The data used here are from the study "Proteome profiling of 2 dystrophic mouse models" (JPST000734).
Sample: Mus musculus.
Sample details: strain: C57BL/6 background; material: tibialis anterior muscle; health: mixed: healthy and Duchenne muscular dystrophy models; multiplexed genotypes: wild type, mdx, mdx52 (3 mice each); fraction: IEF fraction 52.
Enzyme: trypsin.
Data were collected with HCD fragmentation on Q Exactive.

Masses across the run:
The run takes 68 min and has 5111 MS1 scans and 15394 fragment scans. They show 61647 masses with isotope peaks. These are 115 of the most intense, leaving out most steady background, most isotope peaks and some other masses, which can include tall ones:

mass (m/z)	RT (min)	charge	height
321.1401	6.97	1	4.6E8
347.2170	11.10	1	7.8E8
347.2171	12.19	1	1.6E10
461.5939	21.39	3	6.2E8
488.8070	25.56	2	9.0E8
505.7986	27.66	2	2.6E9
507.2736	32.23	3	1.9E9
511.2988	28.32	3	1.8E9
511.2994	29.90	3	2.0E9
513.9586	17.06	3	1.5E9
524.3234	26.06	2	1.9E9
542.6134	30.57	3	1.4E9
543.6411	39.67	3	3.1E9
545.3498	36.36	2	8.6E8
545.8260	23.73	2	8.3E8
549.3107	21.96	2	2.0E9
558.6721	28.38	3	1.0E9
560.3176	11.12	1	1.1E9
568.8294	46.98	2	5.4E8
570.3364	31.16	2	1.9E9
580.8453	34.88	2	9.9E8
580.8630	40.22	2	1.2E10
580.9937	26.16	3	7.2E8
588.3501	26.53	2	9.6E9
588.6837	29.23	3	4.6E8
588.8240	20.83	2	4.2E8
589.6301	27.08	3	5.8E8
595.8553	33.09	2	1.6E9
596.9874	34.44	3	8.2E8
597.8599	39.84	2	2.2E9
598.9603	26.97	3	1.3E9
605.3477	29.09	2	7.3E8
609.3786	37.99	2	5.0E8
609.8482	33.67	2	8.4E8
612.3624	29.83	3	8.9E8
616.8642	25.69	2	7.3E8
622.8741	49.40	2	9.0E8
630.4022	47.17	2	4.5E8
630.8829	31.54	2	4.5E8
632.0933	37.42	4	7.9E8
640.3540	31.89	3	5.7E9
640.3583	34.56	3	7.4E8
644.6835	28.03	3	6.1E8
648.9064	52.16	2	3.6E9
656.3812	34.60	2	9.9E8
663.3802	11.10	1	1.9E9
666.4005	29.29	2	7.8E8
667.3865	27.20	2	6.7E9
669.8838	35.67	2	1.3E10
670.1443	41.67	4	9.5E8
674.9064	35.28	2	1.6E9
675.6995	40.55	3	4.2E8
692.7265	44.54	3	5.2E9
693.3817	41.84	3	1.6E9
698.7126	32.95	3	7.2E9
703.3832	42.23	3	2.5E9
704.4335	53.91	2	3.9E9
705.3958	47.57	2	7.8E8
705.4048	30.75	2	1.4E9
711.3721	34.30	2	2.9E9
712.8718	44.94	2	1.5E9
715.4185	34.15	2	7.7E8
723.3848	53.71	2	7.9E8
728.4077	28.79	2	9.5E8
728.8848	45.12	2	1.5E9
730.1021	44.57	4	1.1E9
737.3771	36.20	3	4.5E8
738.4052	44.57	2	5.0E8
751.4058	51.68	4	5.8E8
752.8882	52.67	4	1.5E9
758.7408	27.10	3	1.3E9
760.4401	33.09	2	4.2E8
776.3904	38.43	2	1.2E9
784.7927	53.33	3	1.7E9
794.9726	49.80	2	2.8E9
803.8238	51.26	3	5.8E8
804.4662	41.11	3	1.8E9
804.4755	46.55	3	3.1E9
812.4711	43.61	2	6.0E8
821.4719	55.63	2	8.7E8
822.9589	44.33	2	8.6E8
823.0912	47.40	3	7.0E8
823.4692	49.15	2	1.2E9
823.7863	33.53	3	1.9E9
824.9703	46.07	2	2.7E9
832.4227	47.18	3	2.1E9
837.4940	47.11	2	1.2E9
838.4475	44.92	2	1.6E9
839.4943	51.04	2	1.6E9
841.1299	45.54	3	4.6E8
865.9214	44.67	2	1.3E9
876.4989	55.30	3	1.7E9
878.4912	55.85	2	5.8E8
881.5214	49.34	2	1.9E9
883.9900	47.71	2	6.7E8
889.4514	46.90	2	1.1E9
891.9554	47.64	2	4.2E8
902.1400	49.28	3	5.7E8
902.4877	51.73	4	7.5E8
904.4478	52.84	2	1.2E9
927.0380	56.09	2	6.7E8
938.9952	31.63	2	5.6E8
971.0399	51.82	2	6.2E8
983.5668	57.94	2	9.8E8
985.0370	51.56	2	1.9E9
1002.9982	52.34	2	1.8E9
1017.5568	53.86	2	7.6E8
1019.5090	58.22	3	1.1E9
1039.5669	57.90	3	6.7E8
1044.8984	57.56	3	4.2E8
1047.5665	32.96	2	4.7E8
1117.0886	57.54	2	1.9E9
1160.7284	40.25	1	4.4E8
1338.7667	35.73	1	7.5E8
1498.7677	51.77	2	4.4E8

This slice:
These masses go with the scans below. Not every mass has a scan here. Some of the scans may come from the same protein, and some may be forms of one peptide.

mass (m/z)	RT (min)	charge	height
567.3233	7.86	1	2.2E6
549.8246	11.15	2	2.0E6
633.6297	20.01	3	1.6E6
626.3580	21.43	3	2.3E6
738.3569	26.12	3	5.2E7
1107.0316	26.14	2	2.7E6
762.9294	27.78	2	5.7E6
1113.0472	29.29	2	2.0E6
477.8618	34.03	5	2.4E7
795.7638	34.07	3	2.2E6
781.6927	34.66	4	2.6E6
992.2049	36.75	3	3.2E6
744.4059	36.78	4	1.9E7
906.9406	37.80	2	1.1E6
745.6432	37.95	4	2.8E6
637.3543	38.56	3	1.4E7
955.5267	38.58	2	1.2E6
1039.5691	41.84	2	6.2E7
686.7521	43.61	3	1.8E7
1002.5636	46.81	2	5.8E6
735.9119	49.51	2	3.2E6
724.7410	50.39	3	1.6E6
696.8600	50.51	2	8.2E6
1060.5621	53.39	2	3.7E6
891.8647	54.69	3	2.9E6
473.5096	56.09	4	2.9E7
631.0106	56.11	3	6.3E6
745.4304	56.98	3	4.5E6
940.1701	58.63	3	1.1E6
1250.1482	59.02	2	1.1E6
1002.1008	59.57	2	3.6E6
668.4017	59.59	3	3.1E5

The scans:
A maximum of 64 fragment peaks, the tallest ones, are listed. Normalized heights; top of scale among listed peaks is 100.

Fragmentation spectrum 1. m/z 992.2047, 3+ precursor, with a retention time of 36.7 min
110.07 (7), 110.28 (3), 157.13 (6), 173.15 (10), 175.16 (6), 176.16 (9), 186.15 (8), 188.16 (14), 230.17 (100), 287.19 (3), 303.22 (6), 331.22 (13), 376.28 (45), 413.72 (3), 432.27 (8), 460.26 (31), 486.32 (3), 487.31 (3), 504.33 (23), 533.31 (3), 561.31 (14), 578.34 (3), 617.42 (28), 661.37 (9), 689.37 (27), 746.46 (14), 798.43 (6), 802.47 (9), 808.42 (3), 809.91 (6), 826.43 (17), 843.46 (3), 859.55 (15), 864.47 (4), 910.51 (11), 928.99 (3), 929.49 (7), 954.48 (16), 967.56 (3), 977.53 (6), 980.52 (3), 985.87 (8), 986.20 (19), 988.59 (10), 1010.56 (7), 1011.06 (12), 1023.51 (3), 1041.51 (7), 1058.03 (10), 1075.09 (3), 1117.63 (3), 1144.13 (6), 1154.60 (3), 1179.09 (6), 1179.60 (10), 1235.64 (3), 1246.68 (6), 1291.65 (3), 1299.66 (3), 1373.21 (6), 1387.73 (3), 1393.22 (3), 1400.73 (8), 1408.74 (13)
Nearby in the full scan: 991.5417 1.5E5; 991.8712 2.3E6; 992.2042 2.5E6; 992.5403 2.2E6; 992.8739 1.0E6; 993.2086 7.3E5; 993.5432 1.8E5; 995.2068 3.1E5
Hits: {"[+229.1629]-TETQHQSLSEK[+229.1629]EEEIELQK[+229.1629] via the M+1 peak": "99%"}
Peaks accounted for: y1+ (376.28), y2+ (504.33), y3+ (617.42), y4+ (746.46), y5+ (859.55), y6+ (988.59), y7+ (1117.63), y8+ (1246.68), y9++ (802.47), y11++ (910.51), y13++ (1010.56), b1+ (331.22), b2+ (460.26), b3+ (561.31), b4+ (689.37), b5+ (826.43), b5++ (413.72), b6+ (954.48), b7+ (1041.51), b8+ (1154.60), b11++ (864.47), b12++ (928.99), b14++ (1058.03), b16++ (1179.09), b17++ (1235.64), b18++ (1299.66), y2-H2O+ (486.32), y2-NH3+ (487.31), b5-H2O+ (808.42), b7-H2O+ (1023.51), a1+ (303.22), a2+ (432.27), a3+ (533.31), a4+ (661.37), a5+ (798.43), precursor-H2O+++ (985.87), precursor-NH3+++ (986.20), imm(H) (110.07), tag ion (230.17), b12++ iso1 (929.49), y13++ iso1 (1011.06), b16++ iso1 (1179.60)

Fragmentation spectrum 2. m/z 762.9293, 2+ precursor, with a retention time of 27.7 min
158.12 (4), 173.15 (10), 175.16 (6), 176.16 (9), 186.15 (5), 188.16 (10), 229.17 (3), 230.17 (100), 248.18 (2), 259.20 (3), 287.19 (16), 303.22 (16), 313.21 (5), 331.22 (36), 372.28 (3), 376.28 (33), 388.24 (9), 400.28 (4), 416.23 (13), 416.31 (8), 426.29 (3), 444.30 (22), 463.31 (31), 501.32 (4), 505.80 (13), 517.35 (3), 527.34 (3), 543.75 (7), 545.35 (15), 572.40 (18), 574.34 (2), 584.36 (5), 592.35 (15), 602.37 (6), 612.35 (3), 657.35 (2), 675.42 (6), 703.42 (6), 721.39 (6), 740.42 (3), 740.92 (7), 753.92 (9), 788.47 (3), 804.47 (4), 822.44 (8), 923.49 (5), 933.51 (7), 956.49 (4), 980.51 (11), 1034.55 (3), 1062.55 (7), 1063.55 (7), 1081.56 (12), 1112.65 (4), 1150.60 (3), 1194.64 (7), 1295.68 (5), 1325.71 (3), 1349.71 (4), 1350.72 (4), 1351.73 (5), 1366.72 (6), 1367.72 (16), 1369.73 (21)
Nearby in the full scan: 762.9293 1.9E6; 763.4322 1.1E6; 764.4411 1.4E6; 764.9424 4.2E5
Hits: {"[+229.1629]-TLTGTTEESK[+229.1629]": "99%"}
Peaks accounted for: y1+ (376.28), y2+ (463.31), y3+ (592.35), y4+ (721.39), y5+ (822.44), y6+ (923.49), y7+ (980.51), y8+ (1081.56), y9+ (1194.64), b1+ (331.22), b2+ (444.30), b3+ (545.35), b4+ (602.37), b5+ (703.42), b6+ (804.47), b7+ (933.51), b8+ (1062.55), y3-H2O+ (574.34), y8-H2O+ (1063.55), b2-H2O+ (426.29), b3-H2O+ (527.34), b4-H2O+ (584.36), a1+ (303.22), a2+ (416.31), a3+ (517.35), a5+ (675.42), a8+ (1034.55), precursor-H2O++ (753.92), tag ion (230.17)

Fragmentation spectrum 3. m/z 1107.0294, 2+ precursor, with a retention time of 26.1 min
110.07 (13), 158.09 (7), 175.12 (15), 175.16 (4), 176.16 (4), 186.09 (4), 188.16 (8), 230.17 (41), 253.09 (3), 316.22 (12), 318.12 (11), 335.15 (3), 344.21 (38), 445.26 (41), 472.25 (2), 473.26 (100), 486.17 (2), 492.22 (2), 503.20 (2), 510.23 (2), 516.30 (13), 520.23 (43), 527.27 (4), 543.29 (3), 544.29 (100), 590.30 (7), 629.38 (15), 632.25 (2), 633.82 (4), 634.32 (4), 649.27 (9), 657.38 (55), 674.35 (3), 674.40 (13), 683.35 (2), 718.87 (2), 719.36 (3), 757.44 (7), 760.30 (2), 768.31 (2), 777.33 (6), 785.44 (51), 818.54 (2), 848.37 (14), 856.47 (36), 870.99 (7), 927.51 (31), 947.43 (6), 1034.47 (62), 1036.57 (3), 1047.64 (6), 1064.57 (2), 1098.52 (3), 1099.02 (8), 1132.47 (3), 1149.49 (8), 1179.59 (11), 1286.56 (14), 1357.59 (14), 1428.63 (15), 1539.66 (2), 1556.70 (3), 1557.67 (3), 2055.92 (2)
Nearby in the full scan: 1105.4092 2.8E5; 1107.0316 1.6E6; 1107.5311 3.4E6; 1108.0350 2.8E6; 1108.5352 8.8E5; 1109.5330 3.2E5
Hits: {"[+229.1629]-NEAIQAAHDSVAQEGQC[+57.0215]R": "99%"}
Peaks accounted for: y1+ (175.12), y2+ (335.15), y4+ (520.23), y5+ (649.27), y6+ (777.33), y7+ (848.37), y8+ (947.43), y9+ (1034.47), y10+ (1149.49), y11+ (1286.56), y12+ (1357.59), y13+ (1428.63), y14+ (1556.70), b1+ (344.21), b2+ (473.26), b3+ (544.29), b4+ (657.38), b5+ (785.44), b6+ (856.47), b7+ (927.51), b8+ (1064.57), b9+ (1179.59), b9++ (590.30), b10++ (633.82), b11++ (683.35), b12++ (718.87), y1-NH3+ (158.09), y2-NH3+ (318.12), y4-NH3+ (503.20), y5-NH3+ (632.25), y6-NH3+ (760.30), y10-NH3+ (1132.47), y14-NH3+ (1539.66), b3-NH3+ (527.27), b11-H2O++ (674.35), a1+ (316.22), a2+ (445.26), a3+ (516.30), a4+ (629.38), a5+ (757.44), a8+ (1036.57), precursor-NH3++ (1098.52), int(GQ) (186.09), int(HD) (253.09), imm(H) (110.07), tag ion (230.17), b10++ iso1 (634.32), b12++ iso1 (719.36), precursor-NH3++ iso1 (1099.02)

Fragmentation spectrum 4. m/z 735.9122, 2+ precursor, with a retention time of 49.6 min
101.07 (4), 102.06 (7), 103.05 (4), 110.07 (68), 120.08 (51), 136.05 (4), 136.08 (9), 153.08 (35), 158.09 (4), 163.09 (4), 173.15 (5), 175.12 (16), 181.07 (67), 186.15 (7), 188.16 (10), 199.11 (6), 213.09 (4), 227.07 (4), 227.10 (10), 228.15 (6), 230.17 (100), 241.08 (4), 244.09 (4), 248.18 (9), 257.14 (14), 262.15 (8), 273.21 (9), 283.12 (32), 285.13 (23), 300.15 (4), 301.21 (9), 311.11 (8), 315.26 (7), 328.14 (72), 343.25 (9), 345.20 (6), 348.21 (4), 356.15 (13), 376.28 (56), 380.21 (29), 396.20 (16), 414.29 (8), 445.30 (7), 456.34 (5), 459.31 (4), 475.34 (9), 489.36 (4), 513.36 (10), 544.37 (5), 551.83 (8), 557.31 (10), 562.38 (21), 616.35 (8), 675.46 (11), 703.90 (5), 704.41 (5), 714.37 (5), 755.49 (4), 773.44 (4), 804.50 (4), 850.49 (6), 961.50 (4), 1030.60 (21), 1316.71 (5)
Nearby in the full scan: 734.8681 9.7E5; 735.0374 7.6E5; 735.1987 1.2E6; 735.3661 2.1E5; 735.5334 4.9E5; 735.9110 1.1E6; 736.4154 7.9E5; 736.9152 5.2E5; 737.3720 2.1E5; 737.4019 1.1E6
Hits: no confident match

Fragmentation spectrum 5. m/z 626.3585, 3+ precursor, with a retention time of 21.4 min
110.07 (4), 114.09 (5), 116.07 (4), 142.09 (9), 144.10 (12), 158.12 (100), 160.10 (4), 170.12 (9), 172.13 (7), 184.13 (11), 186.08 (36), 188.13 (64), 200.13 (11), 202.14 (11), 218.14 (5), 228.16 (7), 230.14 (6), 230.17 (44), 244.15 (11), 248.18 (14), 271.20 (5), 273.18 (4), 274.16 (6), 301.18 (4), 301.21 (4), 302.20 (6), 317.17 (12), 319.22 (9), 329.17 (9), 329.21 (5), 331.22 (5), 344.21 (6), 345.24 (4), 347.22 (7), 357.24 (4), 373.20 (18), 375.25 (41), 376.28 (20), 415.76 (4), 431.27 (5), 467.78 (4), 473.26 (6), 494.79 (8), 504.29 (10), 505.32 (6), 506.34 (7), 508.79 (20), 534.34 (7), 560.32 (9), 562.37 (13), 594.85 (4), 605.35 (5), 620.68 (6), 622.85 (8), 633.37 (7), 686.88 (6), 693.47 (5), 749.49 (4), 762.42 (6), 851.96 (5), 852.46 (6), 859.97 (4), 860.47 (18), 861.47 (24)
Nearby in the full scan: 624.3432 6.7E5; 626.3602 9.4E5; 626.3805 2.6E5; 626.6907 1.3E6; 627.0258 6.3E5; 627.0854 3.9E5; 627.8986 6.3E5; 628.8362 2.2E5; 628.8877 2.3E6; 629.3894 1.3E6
Hits: {"[+229.1629]-NEK[+229.1629]GEVEQEK[+229.1629]": "99%"}
Peaks accounted for: y1+ (376.28), y2+ (505.32), y3+ (633.37), y4+ (762.42), b1+ (344.21), b2+ (473.26), b3++ (415.76), b5++ (508.79), b7++ (622.85), b8++ (686.88), y2-H2O++ (244.15), y4-NH3++ (373.20), precursor-NH3+++ (620.68), tag ion (230.17)

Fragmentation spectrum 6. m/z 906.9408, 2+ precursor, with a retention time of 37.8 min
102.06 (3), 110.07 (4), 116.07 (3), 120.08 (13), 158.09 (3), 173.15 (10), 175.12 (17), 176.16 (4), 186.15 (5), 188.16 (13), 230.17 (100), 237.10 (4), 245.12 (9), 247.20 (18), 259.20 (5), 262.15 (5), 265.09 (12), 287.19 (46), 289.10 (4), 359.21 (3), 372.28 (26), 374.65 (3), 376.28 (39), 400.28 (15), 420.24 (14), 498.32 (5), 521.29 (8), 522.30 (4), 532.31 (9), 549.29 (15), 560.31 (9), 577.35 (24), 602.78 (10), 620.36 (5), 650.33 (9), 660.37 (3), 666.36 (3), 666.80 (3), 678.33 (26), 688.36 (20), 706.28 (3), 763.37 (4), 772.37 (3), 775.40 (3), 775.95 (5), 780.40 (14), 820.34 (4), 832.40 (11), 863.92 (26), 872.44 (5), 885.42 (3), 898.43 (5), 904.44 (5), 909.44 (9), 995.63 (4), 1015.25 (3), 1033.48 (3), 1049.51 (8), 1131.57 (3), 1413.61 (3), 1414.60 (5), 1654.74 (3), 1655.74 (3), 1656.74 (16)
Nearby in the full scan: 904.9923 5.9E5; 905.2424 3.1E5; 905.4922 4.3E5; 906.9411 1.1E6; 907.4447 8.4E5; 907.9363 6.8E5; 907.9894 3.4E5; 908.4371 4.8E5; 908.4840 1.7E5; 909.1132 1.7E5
Hits: {"[+229.1629]-GIC[+57.0215]QSEENGSFLSR": "99%"}
Peaks accounted for: y1+ (175.12), y2+ (262.15), y4+ (522.30), y6+ (666.36), y7+ (780.40), y8+ (909.44), y12+ (1413.61), b1+ (287.19), b2+ (400.28), b3+ (560.31), b4+ (688.36), b5+ (775.40), b6+ (904.44), b7+ (1033.48), y1-NH3+ (158.09), y2-NH3+ (245.12), y7-NH3+ (763.37), a1+ (259.20), a2+ (372.28), a3+ (532.31), a4+ (660.37), precursor-NH3++ (898.43), imm(E) (102.06), imm(F) (120.08), tag ion (230.17), y12+ iso1 (1414.60)

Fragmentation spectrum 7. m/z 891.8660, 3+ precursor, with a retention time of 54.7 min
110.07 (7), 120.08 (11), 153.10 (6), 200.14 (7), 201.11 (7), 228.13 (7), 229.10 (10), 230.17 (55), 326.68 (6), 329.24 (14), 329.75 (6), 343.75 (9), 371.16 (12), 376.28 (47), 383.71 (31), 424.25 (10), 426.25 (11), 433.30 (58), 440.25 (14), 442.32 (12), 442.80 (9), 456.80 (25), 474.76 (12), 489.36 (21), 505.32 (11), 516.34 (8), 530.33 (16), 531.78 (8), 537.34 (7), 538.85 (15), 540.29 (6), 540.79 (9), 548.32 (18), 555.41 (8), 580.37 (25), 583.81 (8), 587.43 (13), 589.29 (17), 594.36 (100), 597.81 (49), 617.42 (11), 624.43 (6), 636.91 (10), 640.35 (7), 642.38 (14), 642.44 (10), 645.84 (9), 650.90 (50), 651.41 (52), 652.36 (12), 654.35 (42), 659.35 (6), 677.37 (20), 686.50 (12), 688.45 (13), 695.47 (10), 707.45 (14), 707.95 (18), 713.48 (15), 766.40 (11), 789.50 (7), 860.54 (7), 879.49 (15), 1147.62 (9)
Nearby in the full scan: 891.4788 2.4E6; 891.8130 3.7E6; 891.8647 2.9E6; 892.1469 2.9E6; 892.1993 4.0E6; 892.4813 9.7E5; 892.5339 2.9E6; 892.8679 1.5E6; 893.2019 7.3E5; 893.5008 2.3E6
Hits: {"[+229.1629]-K[+229.1629]VPEFQLLIGDDATAQLK[+229.1629]": "99%"}
Peaks accounted for: y1+ (376.28), y2+ (489.36), y3+ (617.42), y4+ (688.45), y5+ (789.50), y6+ (860.54), y9+ (1147.62), b1+ (587.43), b2+ (686.50), b2++ (343.75), b4++ (456.80), b5++ (530.33), b6++ (594.36), b7++ (650.90), b8++ (707.45), imm(F) (120.08), tag ion (230.17), b7++ iso1 (651.41), b8++ iso1 (707.95)

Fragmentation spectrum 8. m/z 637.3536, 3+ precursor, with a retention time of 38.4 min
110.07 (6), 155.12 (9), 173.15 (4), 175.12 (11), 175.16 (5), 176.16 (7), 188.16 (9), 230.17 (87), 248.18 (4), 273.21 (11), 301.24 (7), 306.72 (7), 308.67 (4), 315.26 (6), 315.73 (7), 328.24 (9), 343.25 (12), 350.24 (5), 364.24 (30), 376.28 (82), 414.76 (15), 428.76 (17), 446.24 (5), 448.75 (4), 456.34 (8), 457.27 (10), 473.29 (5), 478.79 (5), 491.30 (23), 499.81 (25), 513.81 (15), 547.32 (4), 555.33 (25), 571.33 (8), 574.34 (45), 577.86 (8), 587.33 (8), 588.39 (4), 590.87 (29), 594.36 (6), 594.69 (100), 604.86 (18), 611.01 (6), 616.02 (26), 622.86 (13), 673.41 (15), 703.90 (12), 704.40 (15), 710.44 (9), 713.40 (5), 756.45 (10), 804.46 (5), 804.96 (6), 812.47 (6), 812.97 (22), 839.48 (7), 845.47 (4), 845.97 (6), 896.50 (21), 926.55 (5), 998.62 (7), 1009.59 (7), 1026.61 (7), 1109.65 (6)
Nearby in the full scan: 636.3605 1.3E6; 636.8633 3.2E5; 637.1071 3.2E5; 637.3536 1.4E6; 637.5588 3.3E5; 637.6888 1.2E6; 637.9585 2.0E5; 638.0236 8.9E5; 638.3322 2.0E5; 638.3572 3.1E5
Hits: {"[+229.1629]-LIRDEGLM[+15.9949]VM[+15.9949]DK[+229.1629]": "99%"}
Peaks accounted for: y1+ (376.28), y2+ (491.30), b1+ (343.25), b2+ (456.34), b3++ (306.72), b4++ (364.24), b5++ (428.76), b6++ (457.27), b7+ (1026.61), b7++ (513.81), b8++ (587.33), y2-H2O+ (473.29), y3-CH4SO+ (574.34), y4-CH4SO+ (673.41), b4-NH3+ (710.44), b5-NH3+ (839.48), b6-NH3+ (896.50), b6-NH3++ (448.75), b7-NH3+ (1009.59), b8-CH4SO+ (1109.65), a1+ (315.26), a7+ (998.62), precursor-CH4SO+++ (616.02), tag ion (230.17)

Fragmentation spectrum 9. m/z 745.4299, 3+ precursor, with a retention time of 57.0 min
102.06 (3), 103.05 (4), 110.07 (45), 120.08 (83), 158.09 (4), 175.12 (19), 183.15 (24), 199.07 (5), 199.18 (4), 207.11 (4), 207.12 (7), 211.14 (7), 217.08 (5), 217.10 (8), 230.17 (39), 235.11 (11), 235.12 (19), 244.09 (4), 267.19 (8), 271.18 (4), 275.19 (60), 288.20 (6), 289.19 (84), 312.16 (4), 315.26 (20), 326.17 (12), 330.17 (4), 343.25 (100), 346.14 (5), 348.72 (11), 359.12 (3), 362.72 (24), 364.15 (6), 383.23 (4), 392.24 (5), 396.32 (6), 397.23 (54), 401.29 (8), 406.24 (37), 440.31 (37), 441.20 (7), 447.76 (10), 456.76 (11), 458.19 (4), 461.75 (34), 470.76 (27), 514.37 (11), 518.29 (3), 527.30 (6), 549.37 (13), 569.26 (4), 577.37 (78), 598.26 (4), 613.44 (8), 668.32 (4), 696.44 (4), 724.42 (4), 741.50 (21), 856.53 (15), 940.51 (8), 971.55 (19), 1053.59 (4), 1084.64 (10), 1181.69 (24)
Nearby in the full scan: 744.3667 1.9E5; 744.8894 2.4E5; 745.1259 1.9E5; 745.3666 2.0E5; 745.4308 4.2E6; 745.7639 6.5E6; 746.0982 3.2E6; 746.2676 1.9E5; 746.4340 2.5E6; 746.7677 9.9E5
Hits: {"[+229.1629]-IPHFSELPLDDQVILLR": "99%"}
Peaks accounted for: y1+ (175.12), y2+ (288.20), y3+ (401.29), y4+ (514.37), y5+ (613.44), y6+ (741.50), y7+ (856.53), y8+ (971.55), y9+ (1084.64), y10+ (1181.69), b1+ (343.25), b2+ (440.31), b3+ (577.37), b3++ (289.19), b4++ (362.72), b5++ (406.24), b6+ (940.51), b6++ (470.76), b7+ (1053.59), b7++ (527.30), y1-NH3+ (158.09), y2-NH3+ (271.18), b5-H2O++ (397.23), b6-H2O++ (461.75), b7-H2O++ (518.29), a1+ (315.26), a3+ (549.37), int(LP-CO) (183.15), int(SE-H2O) (199.07), int(FS-CO) (207.11), int(PH-CO) (207.12), int(LP) (211.14), int(SE) (217.08), int(FS-H2O) (217.10), int(FS) (235.11), int(PH) (235.12), int(DQ) (244.09), int(SEL-H2O) (312.16), int(PLD) (326.17), int(SEL) (330.17), int(FSE-H2O) (346.14), int(DDQ) (359.12), int(FSE) (364.15), int(PLDD) (441.20), int(DDQV) (458.19), int(PLDDQ) (569.26), int(PHFSE) (598.26), int(PLDDQV) (668.32), imm(E) (102.06), imm(H) (110.07), imm(F) (120.08), tag ion (230.17)

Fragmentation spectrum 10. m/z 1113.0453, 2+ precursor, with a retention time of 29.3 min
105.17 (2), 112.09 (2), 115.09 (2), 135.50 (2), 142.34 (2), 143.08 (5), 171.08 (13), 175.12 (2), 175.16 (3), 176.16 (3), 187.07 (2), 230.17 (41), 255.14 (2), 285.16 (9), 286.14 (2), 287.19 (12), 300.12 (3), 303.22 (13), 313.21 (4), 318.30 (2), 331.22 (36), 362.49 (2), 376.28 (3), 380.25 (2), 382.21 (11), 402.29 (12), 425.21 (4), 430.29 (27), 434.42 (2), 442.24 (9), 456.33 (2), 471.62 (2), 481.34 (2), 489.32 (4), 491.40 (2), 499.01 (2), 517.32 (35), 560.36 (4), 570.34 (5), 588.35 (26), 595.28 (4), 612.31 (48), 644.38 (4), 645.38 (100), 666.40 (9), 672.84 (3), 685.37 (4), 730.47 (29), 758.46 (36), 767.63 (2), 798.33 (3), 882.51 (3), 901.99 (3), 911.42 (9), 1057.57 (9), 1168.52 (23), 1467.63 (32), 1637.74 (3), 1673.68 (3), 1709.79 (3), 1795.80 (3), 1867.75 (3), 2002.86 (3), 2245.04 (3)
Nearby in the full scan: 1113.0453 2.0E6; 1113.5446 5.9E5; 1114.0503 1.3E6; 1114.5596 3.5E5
Hits: {"[+229.1629]-TVSAGIP[+15.9949]GEP[+15.9949]GSP[+15.9949]GEP[+15.9949]GPP[+15.9949]GR": "70%"}
Peaks accounted for: y1+ (175.12), y4+ (442.24), y6+ (612.31), y9+ (911.42), y12+ (1168.52), y15+ (1467.63), y17+ (1637.74), y19+ (1795.80), b1+ (331.22), b2+ (430.29), b3+ (517.32), b4+ (588.35), b5+ (645.38), b6+ (758.46), b9+ (1057.57), y4-NH3+ (425.21), y6-NH3+ (595.28), b4-H2O+ (570.34), a1+ (303.22), a2+ (402.29), a3+ (489.32), a4+ (560.36), a6+ (730.47), int(P[+15.9949]G-CO) (143.08), int(P[+15.9949]G) (171.08), int(GE) (187.07), int(P[+15.9949]GE) (300.12), imm(R-NH3) (112.09), tag ion (230.17)

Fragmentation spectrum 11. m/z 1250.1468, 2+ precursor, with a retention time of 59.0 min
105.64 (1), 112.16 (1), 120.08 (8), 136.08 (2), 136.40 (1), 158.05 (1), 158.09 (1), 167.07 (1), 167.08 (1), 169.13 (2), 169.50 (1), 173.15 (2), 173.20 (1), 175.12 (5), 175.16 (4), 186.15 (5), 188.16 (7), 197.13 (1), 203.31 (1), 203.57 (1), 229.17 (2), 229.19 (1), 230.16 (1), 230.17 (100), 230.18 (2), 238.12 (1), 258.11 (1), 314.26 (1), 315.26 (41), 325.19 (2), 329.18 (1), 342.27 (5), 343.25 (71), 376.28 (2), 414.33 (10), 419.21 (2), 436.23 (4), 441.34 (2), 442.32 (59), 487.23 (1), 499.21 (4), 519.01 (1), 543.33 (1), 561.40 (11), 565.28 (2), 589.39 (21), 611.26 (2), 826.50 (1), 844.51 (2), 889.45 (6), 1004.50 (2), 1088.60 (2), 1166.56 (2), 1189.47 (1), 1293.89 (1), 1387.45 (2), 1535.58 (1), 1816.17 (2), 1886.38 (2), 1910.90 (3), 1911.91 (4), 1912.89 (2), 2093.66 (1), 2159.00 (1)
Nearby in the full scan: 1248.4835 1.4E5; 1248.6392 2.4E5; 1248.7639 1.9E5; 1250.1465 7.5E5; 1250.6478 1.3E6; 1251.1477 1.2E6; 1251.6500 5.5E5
Hits: {"[+229.1629]-IVFPSANEVFYNPVQEFNR": "99%"}
Peaks accounted for: y1+ (175.12), y3+ (436.23), y4+ (565.28), y7+ (889.45), y9+ (1166.56), y16+ (1910.90), b1+ (343.25), b2+ (442.32), b3+ (589.39), b6+ (844.51), y1-NH3+ (158.09), y3-NH3+ (419.21), b6-H2O+ (826.50), a1+ (315.26), a2+ (414.33), a3+ (561.40), int(PV-CO) (169.13), int(PV) (197.13), int(QE) (258.11), int(PVQ) (325.19), int(PSANE) (499.21), imm(F) (120.08), imm(Y) (136.08), tag ion (230.17), y16+ iso1 (1911.91)

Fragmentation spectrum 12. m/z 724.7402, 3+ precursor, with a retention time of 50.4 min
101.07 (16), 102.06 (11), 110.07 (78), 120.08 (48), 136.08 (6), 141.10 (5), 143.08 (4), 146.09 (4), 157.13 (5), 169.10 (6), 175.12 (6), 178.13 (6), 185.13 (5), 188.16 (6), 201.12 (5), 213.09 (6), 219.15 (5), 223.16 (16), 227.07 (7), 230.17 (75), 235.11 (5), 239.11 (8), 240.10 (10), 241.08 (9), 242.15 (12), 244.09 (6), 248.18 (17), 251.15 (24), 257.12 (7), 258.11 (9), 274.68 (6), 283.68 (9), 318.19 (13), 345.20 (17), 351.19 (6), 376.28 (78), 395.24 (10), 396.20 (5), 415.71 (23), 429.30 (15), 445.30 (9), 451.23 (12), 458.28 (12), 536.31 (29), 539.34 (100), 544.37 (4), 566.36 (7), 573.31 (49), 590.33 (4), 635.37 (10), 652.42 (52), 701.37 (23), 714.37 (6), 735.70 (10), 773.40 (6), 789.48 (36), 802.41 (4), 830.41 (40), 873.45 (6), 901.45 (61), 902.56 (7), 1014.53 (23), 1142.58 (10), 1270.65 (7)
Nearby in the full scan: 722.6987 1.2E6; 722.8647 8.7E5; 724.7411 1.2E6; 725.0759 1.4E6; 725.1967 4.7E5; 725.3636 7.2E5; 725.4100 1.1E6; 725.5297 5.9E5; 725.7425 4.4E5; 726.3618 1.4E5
Hits: {"[+229.1629]-DIDQEALQQIHLYK[+229.1629]": "99%"}
Peaks accounted for: y1+ (376.28), y2+ (539.34), y3+ (652.42), y4+ (789.48), y4++ (395.24), y5+ (902.56), b1+ (345.20), b2+ (458.28), b3+ (573.31), b4+ (701.37), b5+ (830.41), b6+ (901.45), b7+ (1014.53), b8+ (1142.58), b9+ (1270.65), a5+ (802.41), a6+ (873.45), int(AL-CO) (157.13), int(AL) (185.13), int(IH-CO) (223.16), int(QE-H2O) (240.10), int(LQ) (242.15), int(DQ) (244.09), int(IH) (251.15), int(QQ) (257.12), int(QE) (258.11), imm(Q) (101.07), imm(E) (102.06), imm(H) (110.07), imm(Y) (136.08), tag ion (230.17)

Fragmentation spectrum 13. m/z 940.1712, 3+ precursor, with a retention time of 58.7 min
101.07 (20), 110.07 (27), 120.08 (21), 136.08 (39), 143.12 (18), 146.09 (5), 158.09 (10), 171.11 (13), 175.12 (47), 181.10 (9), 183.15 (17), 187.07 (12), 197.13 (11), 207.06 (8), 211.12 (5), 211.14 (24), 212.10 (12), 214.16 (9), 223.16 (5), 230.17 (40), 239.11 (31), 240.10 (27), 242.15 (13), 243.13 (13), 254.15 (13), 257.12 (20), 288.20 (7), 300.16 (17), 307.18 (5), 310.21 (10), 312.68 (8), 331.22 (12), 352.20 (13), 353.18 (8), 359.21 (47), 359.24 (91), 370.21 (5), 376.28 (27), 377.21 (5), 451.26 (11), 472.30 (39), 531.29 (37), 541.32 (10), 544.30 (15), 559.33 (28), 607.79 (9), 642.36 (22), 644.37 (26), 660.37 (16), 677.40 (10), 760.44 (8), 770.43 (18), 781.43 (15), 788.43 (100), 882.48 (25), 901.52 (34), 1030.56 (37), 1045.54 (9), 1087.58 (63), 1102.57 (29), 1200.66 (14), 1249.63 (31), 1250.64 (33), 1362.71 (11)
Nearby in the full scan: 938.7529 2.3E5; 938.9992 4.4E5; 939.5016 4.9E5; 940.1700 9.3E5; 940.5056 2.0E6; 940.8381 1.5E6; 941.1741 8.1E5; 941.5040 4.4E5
Hits: {"[+229.1629]-EISTQIEGIQQIFGYTHIGDALR": "99%"}
Peaks accounted for: y1+ (175.12), y2+ (288.20), y3+ (359.24), y5+ (531.29), y6+ (644.37), y7+ (781.43), y8+ (882.48), y9+ (1045.54), y10+ (1102.57), y11+ (1249.63), y12+ (1362.71), b1+ (359.21), b2+ (472.30), b3+ (559.33), b4+ (660.37), b5+ (788.43), b6+ (901.52), b7+ (1030.56), b8+ (1087.58), b9+ (1200.66), y1-NH3+ (158.09), b3-H2O+ (541.32), b4-H2O+ (642.36), b5-H2O+ (770.43), a1+ (331.22), a5+ (760.44), int(GI-CO) (143.12), int(GI) (171.11), int(EG) (187.07), int(TH-CO) (211.12), int(QI-CO) (214.16), int(TH) (239.11), int(QI) (242.15), int(IE) (243.13), int(QQ) (257.12), int(IEG) (300.16), int(THI) (352.20), int(IQQ) (370.21), imm(Q) (101.07), imm(H) (110.07), imm(F) (120.08), imm(Y) (136.08), tag ion (230.17), y11+ iso1 (1250.64)

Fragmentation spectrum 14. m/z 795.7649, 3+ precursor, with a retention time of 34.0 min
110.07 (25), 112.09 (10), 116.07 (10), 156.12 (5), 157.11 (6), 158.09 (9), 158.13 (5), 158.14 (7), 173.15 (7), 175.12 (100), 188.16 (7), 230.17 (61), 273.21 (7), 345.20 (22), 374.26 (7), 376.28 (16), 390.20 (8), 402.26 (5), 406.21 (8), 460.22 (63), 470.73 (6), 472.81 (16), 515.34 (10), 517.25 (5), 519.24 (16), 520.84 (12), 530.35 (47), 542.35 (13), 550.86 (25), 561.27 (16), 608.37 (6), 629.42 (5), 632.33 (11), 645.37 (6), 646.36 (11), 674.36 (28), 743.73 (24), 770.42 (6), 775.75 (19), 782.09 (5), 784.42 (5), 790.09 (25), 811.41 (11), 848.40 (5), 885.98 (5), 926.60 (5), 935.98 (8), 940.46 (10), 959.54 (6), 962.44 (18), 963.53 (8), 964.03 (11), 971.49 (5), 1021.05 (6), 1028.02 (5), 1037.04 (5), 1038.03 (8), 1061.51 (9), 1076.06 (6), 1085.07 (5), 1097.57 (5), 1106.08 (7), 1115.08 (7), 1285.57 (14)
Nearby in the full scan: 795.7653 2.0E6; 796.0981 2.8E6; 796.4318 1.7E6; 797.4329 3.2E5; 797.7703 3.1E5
Hits: {"[+229.1629]-DDTLHETEDVK[+229.1629]EAIRR": "99%"}
Peaks accounted for: y1+ (175.12), y4+ (515.34), y7++ (550.86), y8++ (608.37), y14++ (963.53), y15++ (1021.05), b1+ (345.20), b2+ (460.22), b3+ (561.27), b4+ (674.36), b5+ (811.41), b5++ (406.21), b6+ (940.46), b6++ (470.73), b9+ (1285.57), b12++ (935.98), b13++ (971.49), b15++ (1106.08), y1-H2O+ (157.11), y1-NH3+ (158.09), y7-NH3++ (542.35), b15-NH3++ (1097.57), a4+ (646.36), precursor-NH3+++ (790.09), imm(H) (110.07), imm(R-NH3) (112.09), tag ion (230.17), y14++ iso1 (964.03)

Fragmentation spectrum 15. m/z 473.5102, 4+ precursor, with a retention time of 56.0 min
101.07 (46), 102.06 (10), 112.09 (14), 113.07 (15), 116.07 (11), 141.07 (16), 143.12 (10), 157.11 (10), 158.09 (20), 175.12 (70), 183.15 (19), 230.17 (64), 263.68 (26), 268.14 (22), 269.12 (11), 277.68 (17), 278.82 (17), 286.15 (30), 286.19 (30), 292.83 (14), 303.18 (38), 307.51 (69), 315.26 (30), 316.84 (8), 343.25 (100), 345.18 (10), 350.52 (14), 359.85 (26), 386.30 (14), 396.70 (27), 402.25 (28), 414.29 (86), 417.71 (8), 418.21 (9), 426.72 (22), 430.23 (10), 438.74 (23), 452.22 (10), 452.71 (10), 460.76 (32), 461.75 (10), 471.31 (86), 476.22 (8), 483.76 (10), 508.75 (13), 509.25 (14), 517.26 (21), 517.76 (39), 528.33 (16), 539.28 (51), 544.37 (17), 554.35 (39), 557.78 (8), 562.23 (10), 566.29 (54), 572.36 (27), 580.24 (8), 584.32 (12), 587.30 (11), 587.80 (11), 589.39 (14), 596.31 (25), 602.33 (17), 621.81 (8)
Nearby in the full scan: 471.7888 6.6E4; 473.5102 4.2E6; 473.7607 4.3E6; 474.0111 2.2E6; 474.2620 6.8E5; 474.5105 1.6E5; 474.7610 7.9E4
Hits: {"[+229.1629]-LAGTQPLEVLEAVQR and a calcium ion in place of two protons (+37.947 Da), position not fixed by the fragments": "90%"}
Peaks accounted for: y1+ (175.12), y2+ (303.18), y3+ (402.25), y5+ (602.33), y10++ (596.31), b1+ (343.25), b2+ (414.29), b3+ (471.31), b4+ (572.36), y1-H2O+ (157.11), y1-NH3+ (158.09), y2-NH3+ (286.15), y5-H2O+ (584.32), y10-H2O++ (587.30), b4-H2O+ (554.35), a1+ (315.26), a2+ (386.30), a4+ (544.37), imm(Q) (101.07), imm(E) (102.06), imm(R-NH3) (112.09), tag ion (230.17), y10-H2O++ iso1 (587.80)

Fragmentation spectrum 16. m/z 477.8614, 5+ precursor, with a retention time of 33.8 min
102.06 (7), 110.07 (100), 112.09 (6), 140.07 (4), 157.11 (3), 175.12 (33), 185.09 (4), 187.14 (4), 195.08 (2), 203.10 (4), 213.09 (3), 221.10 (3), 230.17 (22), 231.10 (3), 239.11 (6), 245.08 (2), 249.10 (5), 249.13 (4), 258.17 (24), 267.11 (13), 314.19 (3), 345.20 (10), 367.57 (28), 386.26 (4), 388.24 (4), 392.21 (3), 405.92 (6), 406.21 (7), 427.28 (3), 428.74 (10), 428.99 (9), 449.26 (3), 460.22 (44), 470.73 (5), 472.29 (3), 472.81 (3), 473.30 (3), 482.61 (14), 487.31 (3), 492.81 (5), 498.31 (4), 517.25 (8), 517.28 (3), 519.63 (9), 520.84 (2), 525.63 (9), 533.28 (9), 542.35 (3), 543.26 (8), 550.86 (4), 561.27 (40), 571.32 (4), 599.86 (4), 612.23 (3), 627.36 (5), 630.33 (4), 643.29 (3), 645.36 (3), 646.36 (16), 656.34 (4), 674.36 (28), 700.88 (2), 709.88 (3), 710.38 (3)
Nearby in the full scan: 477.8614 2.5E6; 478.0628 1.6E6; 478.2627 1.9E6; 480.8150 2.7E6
Same neutral mass as scan 14, in a different charge state and at about the same time. Shared peaks include scan 14's b1+, b2+, b3+, b4+, b5++, b6++, y1+ and y7++.
Hits: {"[+229.1629]-DDTLHETEDVK[+229.1629]EAIRR": "99%"}
Peaks accounted for: y1+ (175.12), y4++ (258.17), y7++ (550.86), y7+++ (367.57), y8+++ (405.92), y10+++ (482.61), y11+++ (525.63), y12+++ (571.32), b1+ (345.20), b2+ (460.22), b3+ (561.27), b4+ (674.36), b5++ (406.21), b6++ (470.73), b9++ (643.29), y1-H2O+ (157.11), y2-NH3+ (314.19), y3-NH3+ (427.28), y4-NH3+ (498.31), y5-NH3+ (627.36), y6-NH3++ (492.81), y7-NH3++ (542.35), y8-NH3++ (599.86), b3-H2O+ (543.26), b4-H2O+ (656.34), a3+ (533.28), a4+ (646.36), int(ET-CO) (203.10), int(ET-H2O) (213.09), int(ET) (231.10), int(HE-CO) (239.11), int(ED) (245.08), int(HE-H2O) (249.10), int(HE) (267.11), int(K[+229.1629]E) (487.31), imm(E) (102.06), imm(H) (110.07), imm(R-NH3) (112.09), tag ion (230.17)

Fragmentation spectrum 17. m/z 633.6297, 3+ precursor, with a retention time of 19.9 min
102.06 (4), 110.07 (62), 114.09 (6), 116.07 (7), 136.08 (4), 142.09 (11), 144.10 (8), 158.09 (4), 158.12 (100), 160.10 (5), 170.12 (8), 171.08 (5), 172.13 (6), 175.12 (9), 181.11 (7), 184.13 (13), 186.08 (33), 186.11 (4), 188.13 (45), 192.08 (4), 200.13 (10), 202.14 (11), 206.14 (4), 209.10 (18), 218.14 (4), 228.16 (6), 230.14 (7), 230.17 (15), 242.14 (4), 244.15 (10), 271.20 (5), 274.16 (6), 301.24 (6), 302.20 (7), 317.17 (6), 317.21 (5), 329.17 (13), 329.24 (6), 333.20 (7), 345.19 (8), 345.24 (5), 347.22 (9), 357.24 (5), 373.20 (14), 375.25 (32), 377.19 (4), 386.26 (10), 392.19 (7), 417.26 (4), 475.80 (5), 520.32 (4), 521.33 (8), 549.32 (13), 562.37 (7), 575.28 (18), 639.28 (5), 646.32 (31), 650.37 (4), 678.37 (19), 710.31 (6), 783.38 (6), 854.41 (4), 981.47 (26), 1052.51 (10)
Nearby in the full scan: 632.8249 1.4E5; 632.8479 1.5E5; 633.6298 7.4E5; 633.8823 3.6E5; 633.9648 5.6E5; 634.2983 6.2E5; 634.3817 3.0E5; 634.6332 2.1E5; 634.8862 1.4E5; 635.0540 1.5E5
Hits: {"[+229.1629]-VGYETSDAHATEM[+15.9949]SR": "99%"}
Peaks accounted for: y1+ (175.12), y5+ (639.28), y6+ (710.31), b1+ (329.24), b2+ (386.26), b3+ (549.32), b4+ (678.37), b7+ (981.47), b8+ (1052.51), y1-NH3+ (158.09), y3-CH4SO+ (345.19), y5-CH4SO+ (575.28), y6-CH4SO+ (646.32), y7-CH4SO+ (783.38), y8-CH4SO+ (854.41), a1+ (301.24), a3+ (521.33), a4+ (650.37), imm(E) (102.06), imm(H) (110.07), imm(Y) (136.08), tag ion (230.17)

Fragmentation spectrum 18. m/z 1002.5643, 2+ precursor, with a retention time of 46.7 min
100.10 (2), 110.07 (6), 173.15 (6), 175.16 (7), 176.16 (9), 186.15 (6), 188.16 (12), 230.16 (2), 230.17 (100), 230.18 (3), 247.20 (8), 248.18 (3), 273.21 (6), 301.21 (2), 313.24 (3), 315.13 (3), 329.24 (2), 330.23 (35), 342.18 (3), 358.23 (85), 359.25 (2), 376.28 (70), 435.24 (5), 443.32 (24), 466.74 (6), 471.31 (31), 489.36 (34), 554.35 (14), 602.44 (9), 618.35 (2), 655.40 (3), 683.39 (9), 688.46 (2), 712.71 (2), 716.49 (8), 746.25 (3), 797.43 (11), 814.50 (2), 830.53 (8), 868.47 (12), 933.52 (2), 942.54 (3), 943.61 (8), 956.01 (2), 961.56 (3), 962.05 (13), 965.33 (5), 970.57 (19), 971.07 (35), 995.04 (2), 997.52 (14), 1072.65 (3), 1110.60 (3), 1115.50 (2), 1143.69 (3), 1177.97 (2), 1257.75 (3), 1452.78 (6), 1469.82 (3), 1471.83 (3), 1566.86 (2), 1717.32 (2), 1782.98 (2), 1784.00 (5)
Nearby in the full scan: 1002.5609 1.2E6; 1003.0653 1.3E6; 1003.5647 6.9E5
Hits: {"[+229.1629]-QIM[+15.9949]ENAEINNIIK[+229.1629]": "99%"}
Peaks accounted for: y1+ (376.28), y2+ (489.36), y3+ (602.44), y4+ (716.49), y5+ (830.53), y6+ (943.61), y7+ (1072.65), y8+ (1143.69), b1+ (358.23), b2+ (471.31), b3+ (618.35), y1-NH3+ (359.25), y11-CH4SO+ (1469.82), b3-CH4SO+ (554.35), b4-CH4SO+ (683.39), b5-CH4SO+ (797.43), b6-CH4SO+ (868.47), b7-CH4SO+ (997.52), b8-CH4SO+ (1110.60), a1+ (330.23), a2+ (443.32), precursor-CH4SO++ (970.57), int(ENA) (315.13), int(INN) (342.18), tag ion (230.17), precursor-CH4SO++ iso1 (971.07)

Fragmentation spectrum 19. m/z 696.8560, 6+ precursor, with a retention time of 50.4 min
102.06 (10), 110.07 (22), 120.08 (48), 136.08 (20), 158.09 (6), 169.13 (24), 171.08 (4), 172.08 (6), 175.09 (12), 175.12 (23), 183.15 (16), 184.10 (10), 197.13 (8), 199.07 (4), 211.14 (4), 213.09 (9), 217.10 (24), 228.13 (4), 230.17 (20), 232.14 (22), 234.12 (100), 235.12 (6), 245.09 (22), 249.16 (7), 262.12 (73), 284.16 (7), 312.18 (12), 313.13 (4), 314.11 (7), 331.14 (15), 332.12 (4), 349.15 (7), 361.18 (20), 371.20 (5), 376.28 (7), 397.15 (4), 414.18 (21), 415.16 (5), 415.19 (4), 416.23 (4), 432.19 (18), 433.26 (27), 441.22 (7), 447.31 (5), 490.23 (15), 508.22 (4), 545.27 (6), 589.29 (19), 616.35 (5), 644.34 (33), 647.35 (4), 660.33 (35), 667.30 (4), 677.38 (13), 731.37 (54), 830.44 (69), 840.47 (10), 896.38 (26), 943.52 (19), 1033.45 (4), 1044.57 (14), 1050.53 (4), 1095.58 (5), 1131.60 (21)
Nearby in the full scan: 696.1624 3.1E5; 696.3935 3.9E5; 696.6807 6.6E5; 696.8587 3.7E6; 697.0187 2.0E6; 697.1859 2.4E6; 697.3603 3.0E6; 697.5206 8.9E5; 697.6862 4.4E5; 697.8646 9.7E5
Hits: {"[+229.1629]-EGK[+100.0160]PVYISLPHFLHASPDVSEPIEGLHPNEDEHR via the M+1 peak": "40%"}
Peaks accounted for: y1+ (175.12), y2+ (312.18), y3+ (441.22), y7+ (896.38), y8+ (1033.45), b2+ (416.23), b3+ (644.34), b4++ (371.20), b5+ (840.47), y1-NH3+ (158.09), y8-H2O++ (508.22), b16-H2O++ (1044.57), a3+ (616.35), int(PIEGLH) (647.35), imm(E) (102.06), imm(H) (110.07), imm(F) (120.08), imm(Y) (136.08), tag ion (230.17)

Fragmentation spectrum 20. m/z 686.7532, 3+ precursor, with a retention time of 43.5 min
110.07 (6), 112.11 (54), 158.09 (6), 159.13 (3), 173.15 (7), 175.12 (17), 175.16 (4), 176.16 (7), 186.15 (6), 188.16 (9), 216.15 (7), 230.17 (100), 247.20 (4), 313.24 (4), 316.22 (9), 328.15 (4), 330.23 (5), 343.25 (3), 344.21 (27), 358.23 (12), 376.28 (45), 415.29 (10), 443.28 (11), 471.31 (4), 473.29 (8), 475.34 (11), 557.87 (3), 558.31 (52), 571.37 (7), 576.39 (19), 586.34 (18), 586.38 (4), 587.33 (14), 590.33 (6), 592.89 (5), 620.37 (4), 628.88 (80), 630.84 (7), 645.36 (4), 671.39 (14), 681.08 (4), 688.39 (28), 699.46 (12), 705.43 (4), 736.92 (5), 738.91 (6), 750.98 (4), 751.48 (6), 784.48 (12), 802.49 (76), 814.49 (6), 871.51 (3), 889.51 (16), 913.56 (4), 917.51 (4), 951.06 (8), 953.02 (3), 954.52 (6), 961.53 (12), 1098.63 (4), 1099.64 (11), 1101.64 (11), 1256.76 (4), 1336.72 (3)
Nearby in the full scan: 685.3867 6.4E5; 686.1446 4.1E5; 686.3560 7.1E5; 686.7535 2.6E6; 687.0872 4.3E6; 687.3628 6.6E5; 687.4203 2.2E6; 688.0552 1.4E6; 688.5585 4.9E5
Hits: {"[+229.1629]-NVDILK[+229.1629]DPETVK[+229.1629]": "99%"}
Peaks accounted for: y1+ (376.28), y2+ (475.34), y3+ (576.39), y4+ (705.43), y5+ (802.49), y6+ (917.51), y9++ (750.98), b1+ (344.21), b2+ (443.28), b3+ (558.31), b4+ (671.39), b5+ (784.48), b6++ (571.37), b7+ (1256.76), b7++ (628.88), b7-NH3++ (620.37), a1+ (316.22), a2+ (415.29), precursor-NH3+++ (681.08), int(PET) (328.15), int(K[+229.1629]D) (473.29), int(LK[+229.1629]D) (586.38), int(DILK[+229.1629]) (699.46), tag ion (230.17), y9++ iso1 (751.48)

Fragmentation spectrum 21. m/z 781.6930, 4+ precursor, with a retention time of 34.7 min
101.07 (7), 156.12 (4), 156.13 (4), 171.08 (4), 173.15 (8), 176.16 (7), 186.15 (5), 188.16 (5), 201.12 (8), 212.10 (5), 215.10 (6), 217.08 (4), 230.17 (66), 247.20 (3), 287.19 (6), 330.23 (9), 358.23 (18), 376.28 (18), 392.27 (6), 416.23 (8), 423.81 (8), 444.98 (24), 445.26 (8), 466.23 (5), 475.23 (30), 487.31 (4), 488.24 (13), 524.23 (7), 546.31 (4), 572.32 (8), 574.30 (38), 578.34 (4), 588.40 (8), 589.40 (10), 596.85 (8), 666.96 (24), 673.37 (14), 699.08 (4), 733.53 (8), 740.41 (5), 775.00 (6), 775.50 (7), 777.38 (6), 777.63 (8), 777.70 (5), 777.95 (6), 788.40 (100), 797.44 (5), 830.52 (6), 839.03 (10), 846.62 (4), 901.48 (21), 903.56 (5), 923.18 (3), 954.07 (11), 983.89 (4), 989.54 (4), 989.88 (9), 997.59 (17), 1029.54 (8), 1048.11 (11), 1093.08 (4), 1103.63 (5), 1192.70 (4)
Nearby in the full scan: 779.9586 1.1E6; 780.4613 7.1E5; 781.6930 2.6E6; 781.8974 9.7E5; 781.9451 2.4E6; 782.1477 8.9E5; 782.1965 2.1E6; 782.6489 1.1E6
Hits: {"[+229.1629]-QSEVDIQTSTEQTDK[+229.1629]EIK[+229.1629]K[+229.1629]": "99%"}
Peaks accounted for: y1+ (376.28), y2+ (733.53), y3+ (846.62), y3++ (423.81), y5++ (666.96), y5+++ (444.98), y7++ (775.00), y8++ (839.03), y9++ (903.56), y10++ (954.07), y11++ (997.59), y12++ (1048.11), y12+++ (699.08), b1+ (358.23), b2+ (445.26), b3+ (574.30), b4+ (673.37), b5+ (788.40), b6+ (901.48), b7+ (1029.54), y8-NH3++ (830.52), y13-NH3++ (1103.63), a1+ (330.23), a3+ (546.31), int(VD) (215.10), int(SE) (217.08), int(K[+229.1629]E) (487.31), imm(Q) (101.07), tag ion (230.17), y7++ iso1 (775.50)

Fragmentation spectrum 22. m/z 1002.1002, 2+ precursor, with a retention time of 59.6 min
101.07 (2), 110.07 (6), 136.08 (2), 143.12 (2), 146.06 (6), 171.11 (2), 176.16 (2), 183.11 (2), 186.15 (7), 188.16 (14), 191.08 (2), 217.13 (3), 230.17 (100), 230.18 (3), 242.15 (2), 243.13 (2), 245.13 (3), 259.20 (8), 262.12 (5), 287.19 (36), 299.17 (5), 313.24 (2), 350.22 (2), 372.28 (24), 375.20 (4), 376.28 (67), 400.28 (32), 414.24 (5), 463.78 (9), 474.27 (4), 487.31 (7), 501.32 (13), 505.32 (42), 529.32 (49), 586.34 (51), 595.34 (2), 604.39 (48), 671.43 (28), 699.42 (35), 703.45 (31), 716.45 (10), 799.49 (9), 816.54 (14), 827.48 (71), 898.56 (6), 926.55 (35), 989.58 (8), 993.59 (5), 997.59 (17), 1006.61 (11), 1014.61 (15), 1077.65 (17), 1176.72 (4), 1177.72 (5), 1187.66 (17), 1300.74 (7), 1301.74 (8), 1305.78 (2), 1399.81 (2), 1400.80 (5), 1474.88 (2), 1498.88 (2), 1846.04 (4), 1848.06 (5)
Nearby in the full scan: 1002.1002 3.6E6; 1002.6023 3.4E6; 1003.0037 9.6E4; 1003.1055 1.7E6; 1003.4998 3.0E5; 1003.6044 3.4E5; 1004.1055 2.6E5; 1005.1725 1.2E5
Hits: {"[+229.1629]-GLEGLQVAW[+3.9949]LVVEK[+229.1629]": "90%"}
Peaks accounted for: y1+ (376.28), y2+ (505.32), y3+ (604.39), y4+ (703.45), y5+ (816.54), y6+ (1006.61), y7+ (1077.65), y8+ (1176.72), y11+ (1474.88), b1+ (287.19), b2+ (400.28), b3+ (529.32), b4+ (586.34), b5+ (699.42), b6+ (827.48), b7+ (926.55), b8+ (997.59), b9+ (1187.66), b10+ (1300.74), b11+ (1399.81), b12+ (1498.88), y2-H2O+ (487.31), y6-NH3+ (989.58), a1+ (259.20), a2+ (372.28), a3+ (501.32), a5+ (671.43), a6+ (799.49), a7+ (898.56), precursor-NH3++ (993.59), int(GL-CO) (143.12), int(GL) (171.11), int(LQ) (242.15), int(LE) (243.13), int(AW[+3.9949]) (262.12), int(GLQ) (299.17), int(AW[+3.9949]L) (375.20), int(VAW[+3.9949]L) (474.27), imm(Q) (101.07), tag ion (230.17), y8+ iso1 (1177.72), b10+ iso1 (1301.74)

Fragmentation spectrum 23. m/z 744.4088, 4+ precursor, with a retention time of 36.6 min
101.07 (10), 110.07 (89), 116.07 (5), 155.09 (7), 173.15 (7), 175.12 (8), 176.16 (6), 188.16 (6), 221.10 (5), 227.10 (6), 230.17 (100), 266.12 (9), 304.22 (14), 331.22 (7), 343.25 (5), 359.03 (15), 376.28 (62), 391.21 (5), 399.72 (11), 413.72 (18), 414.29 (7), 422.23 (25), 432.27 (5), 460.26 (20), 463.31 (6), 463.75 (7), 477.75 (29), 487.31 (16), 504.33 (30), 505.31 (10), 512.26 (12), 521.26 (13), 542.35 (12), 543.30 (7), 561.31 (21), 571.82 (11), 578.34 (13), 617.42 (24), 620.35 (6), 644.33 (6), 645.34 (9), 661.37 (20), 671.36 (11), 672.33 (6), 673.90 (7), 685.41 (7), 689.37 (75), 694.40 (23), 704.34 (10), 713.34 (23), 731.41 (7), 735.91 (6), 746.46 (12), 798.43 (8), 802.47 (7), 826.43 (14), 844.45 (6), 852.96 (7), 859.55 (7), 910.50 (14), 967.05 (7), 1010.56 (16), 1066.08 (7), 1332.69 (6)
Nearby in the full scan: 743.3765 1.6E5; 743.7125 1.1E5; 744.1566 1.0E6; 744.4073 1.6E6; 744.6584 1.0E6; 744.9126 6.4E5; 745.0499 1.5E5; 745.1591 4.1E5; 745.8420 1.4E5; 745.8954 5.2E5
Hits: {"[+229.1629]-TETQHQSLSEK[+229.1629]EEEIELQK[+229.1629] via the M+1 peak": "99%"}
Peaks accounted for: y1+ (376.28), y2+ (504.33), y3+ (617.42), y4+ (746.46), y5+ (859.55), y9++ (802.47), y10+++ (578.34), y11++ (910.50), y12++ (967.05), y13++ (1010.56), b1+ (331.22), b2+ (460.26), b3+ (561.31), b4+ (689.37), b5+ (826.43), b5++ (413.72), b6++ (477.75), b7++ (521.26), y2-NH3+ (487.31), y14-NH3++ (1066.08), b3-H2O+ (543.30), b4-H2O+ (671.36), b7-H2O++ (512.26), a2+ (432.27), a4+ (661.37), a5+ (798.43), int(QH) (266.12), imm(Q) (101.07), imm(H) (110.07), tag ion (230.17)

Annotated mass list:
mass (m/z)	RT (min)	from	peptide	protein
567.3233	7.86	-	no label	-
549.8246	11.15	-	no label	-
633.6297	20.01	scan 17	[+229.1629]-VGYETSDAHATEM[+15.9949]SR	Xirp2
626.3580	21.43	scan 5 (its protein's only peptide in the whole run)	[+229.1629]-NEK[+229.1629]GEVEQEK[+229.1629]	Atp2b4 (rests on one peptide)
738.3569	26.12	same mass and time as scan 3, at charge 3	[+229.1629]-NEAIQAAHDSVAQEGQC[+57.0215]R	Uchl1
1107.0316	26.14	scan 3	[+229.1629]-NEAIQAAHDSVAQEGQC[+57.0215]R	Uchl1
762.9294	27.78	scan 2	[+229.1629]-TLTGTTEESK[+229.1629]	a variant or close relative of Col6a3
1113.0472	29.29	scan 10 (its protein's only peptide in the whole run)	[+229.1629]-TVSAGIP[+15.9949]GEP[+15.9949]GSP[+15.9949]GEP[+15.9949]GPP[+15.9949]GR (uncertain)	Col6a6, if the peptide is right (rests on one peptide)
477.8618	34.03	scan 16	[+229.1629]-DDTLHETEDVK[+229.1629]EAIRR	Uqcrb
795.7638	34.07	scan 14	[+229.1629]-DDTLHETEDVK[+229.1629]EAIRR	Uqcrb
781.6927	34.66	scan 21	[+229.1629]-QSEVDIQTSTEQTDK[+229.1629]EIK[+229.1629]K[+229.1629]	Xirp2
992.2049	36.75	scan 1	[+229.1629]-TETQHQSLSEK[+229.1629]EEEIELQK[+229.1629] via the M+1 peak	Xirp2
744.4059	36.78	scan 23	[+229.1629]-TETQHQSLSEK[+229.1629]EEEIELQK[+229.1629] via the M+1 peak	Xirp2
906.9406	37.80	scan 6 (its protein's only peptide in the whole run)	[+229.1629]-GIC[+57.0215]QSEENGSFLSR	Dennd10 (rests on one peptide)
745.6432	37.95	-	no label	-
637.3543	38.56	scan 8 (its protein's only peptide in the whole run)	[+229.1629]-LIRDEGLM[+15.9949]VM[+15.9949]DK[+229.1629]	Asph (rests on one peptide)
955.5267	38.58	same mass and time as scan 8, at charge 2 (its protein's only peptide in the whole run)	[+229.1629]-LIRDEGLM[+15.9949]VM[+15.9949]DK[+229.1629]	Asph (rests on one peptide)
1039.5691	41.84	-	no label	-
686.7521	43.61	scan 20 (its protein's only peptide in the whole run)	[+229.1629]-NVDILK[+229.1629]DPETVK[+229.1629]	Xpo1 (rests on one peptide)
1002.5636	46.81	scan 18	[+229.1629]-QIM[+15.9949]ENAEINNIIK[+229.1629]	Top2b (or a close relative)
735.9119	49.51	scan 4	no label	-
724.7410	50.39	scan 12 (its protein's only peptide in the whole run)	[+229.1629]-DIDQEALQQIHLYK[+229.1629]	RIKEN cDNA 2700097O09 gene (Q6PGK3) (rests on one peptide)
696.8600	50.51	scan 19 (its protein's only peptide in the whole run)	[+229.1629]-EGK[+100.0160]PVYISLPHFLHASPDVSEPIEGLHPNEDEHR via the M+1 peak (only a guess)	Cd36, if the peptide is right (rests on one peptide)
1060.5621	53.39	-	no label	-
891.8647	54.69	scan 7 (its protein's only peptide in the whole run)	[+229.1629]-K[+229.1629]VPEFQLLIGDDATAQLK[+229.1629]	Mpi (rests on one peptide)
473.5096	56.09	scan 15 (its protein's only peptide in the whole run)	[+229.1629]-LAGTQPLEVLEAVQR, carrying a calcium ion in place of two protons (+37.947 Da) at an undetermined site	Uba1 (rests on one peptide)
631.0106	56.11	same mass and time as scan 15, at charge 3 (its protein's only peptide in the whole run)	[+229.1629]-LAGTQPLEVLEAVQR with a calcium ion in place of two protons (+37.947 Da) (unlocalised)	Uba1 (rests on one peptide)
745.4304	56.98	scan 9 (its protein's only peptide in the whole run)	[+229.1629]-IPHFSELPLDDQVILLR	Rxra (rests on one peptide)
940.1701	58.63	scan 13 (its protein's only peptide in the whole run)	[+229.1629]-EISTQIEGIQQIFGYTHIGDALR	Col6a6 (rests on one peptide)
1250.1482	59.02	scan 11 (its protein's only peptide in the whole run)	[+229.1629]-IVFPSANEVFYNPVQEFNR	Trmt1 (rests on one peptide)
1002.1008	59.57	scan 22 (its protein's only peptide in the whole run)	[+229.1629]-GLEGLQVAW[+3.9949]LVVEK[+229.1629]	Map3k20 (or a close relative) (rests on one peptide)
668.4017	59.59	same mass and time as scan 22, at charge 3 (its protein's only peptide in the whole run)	[+229.1629]-GLEGLQVAW[+3.9949]LVVEK[+229.1629]	Map3k20 (or a close relative) (rests on one peptide)

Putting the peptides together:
- Scans 1, 17, 21 and 23: 3 peptides of Xin actin-binding repeat-containing protein 2 (Xirp2, Q4U4S6). These scans cover residues 2314-2332, 2475-2493 and 3228-3242 of its 3784 residues.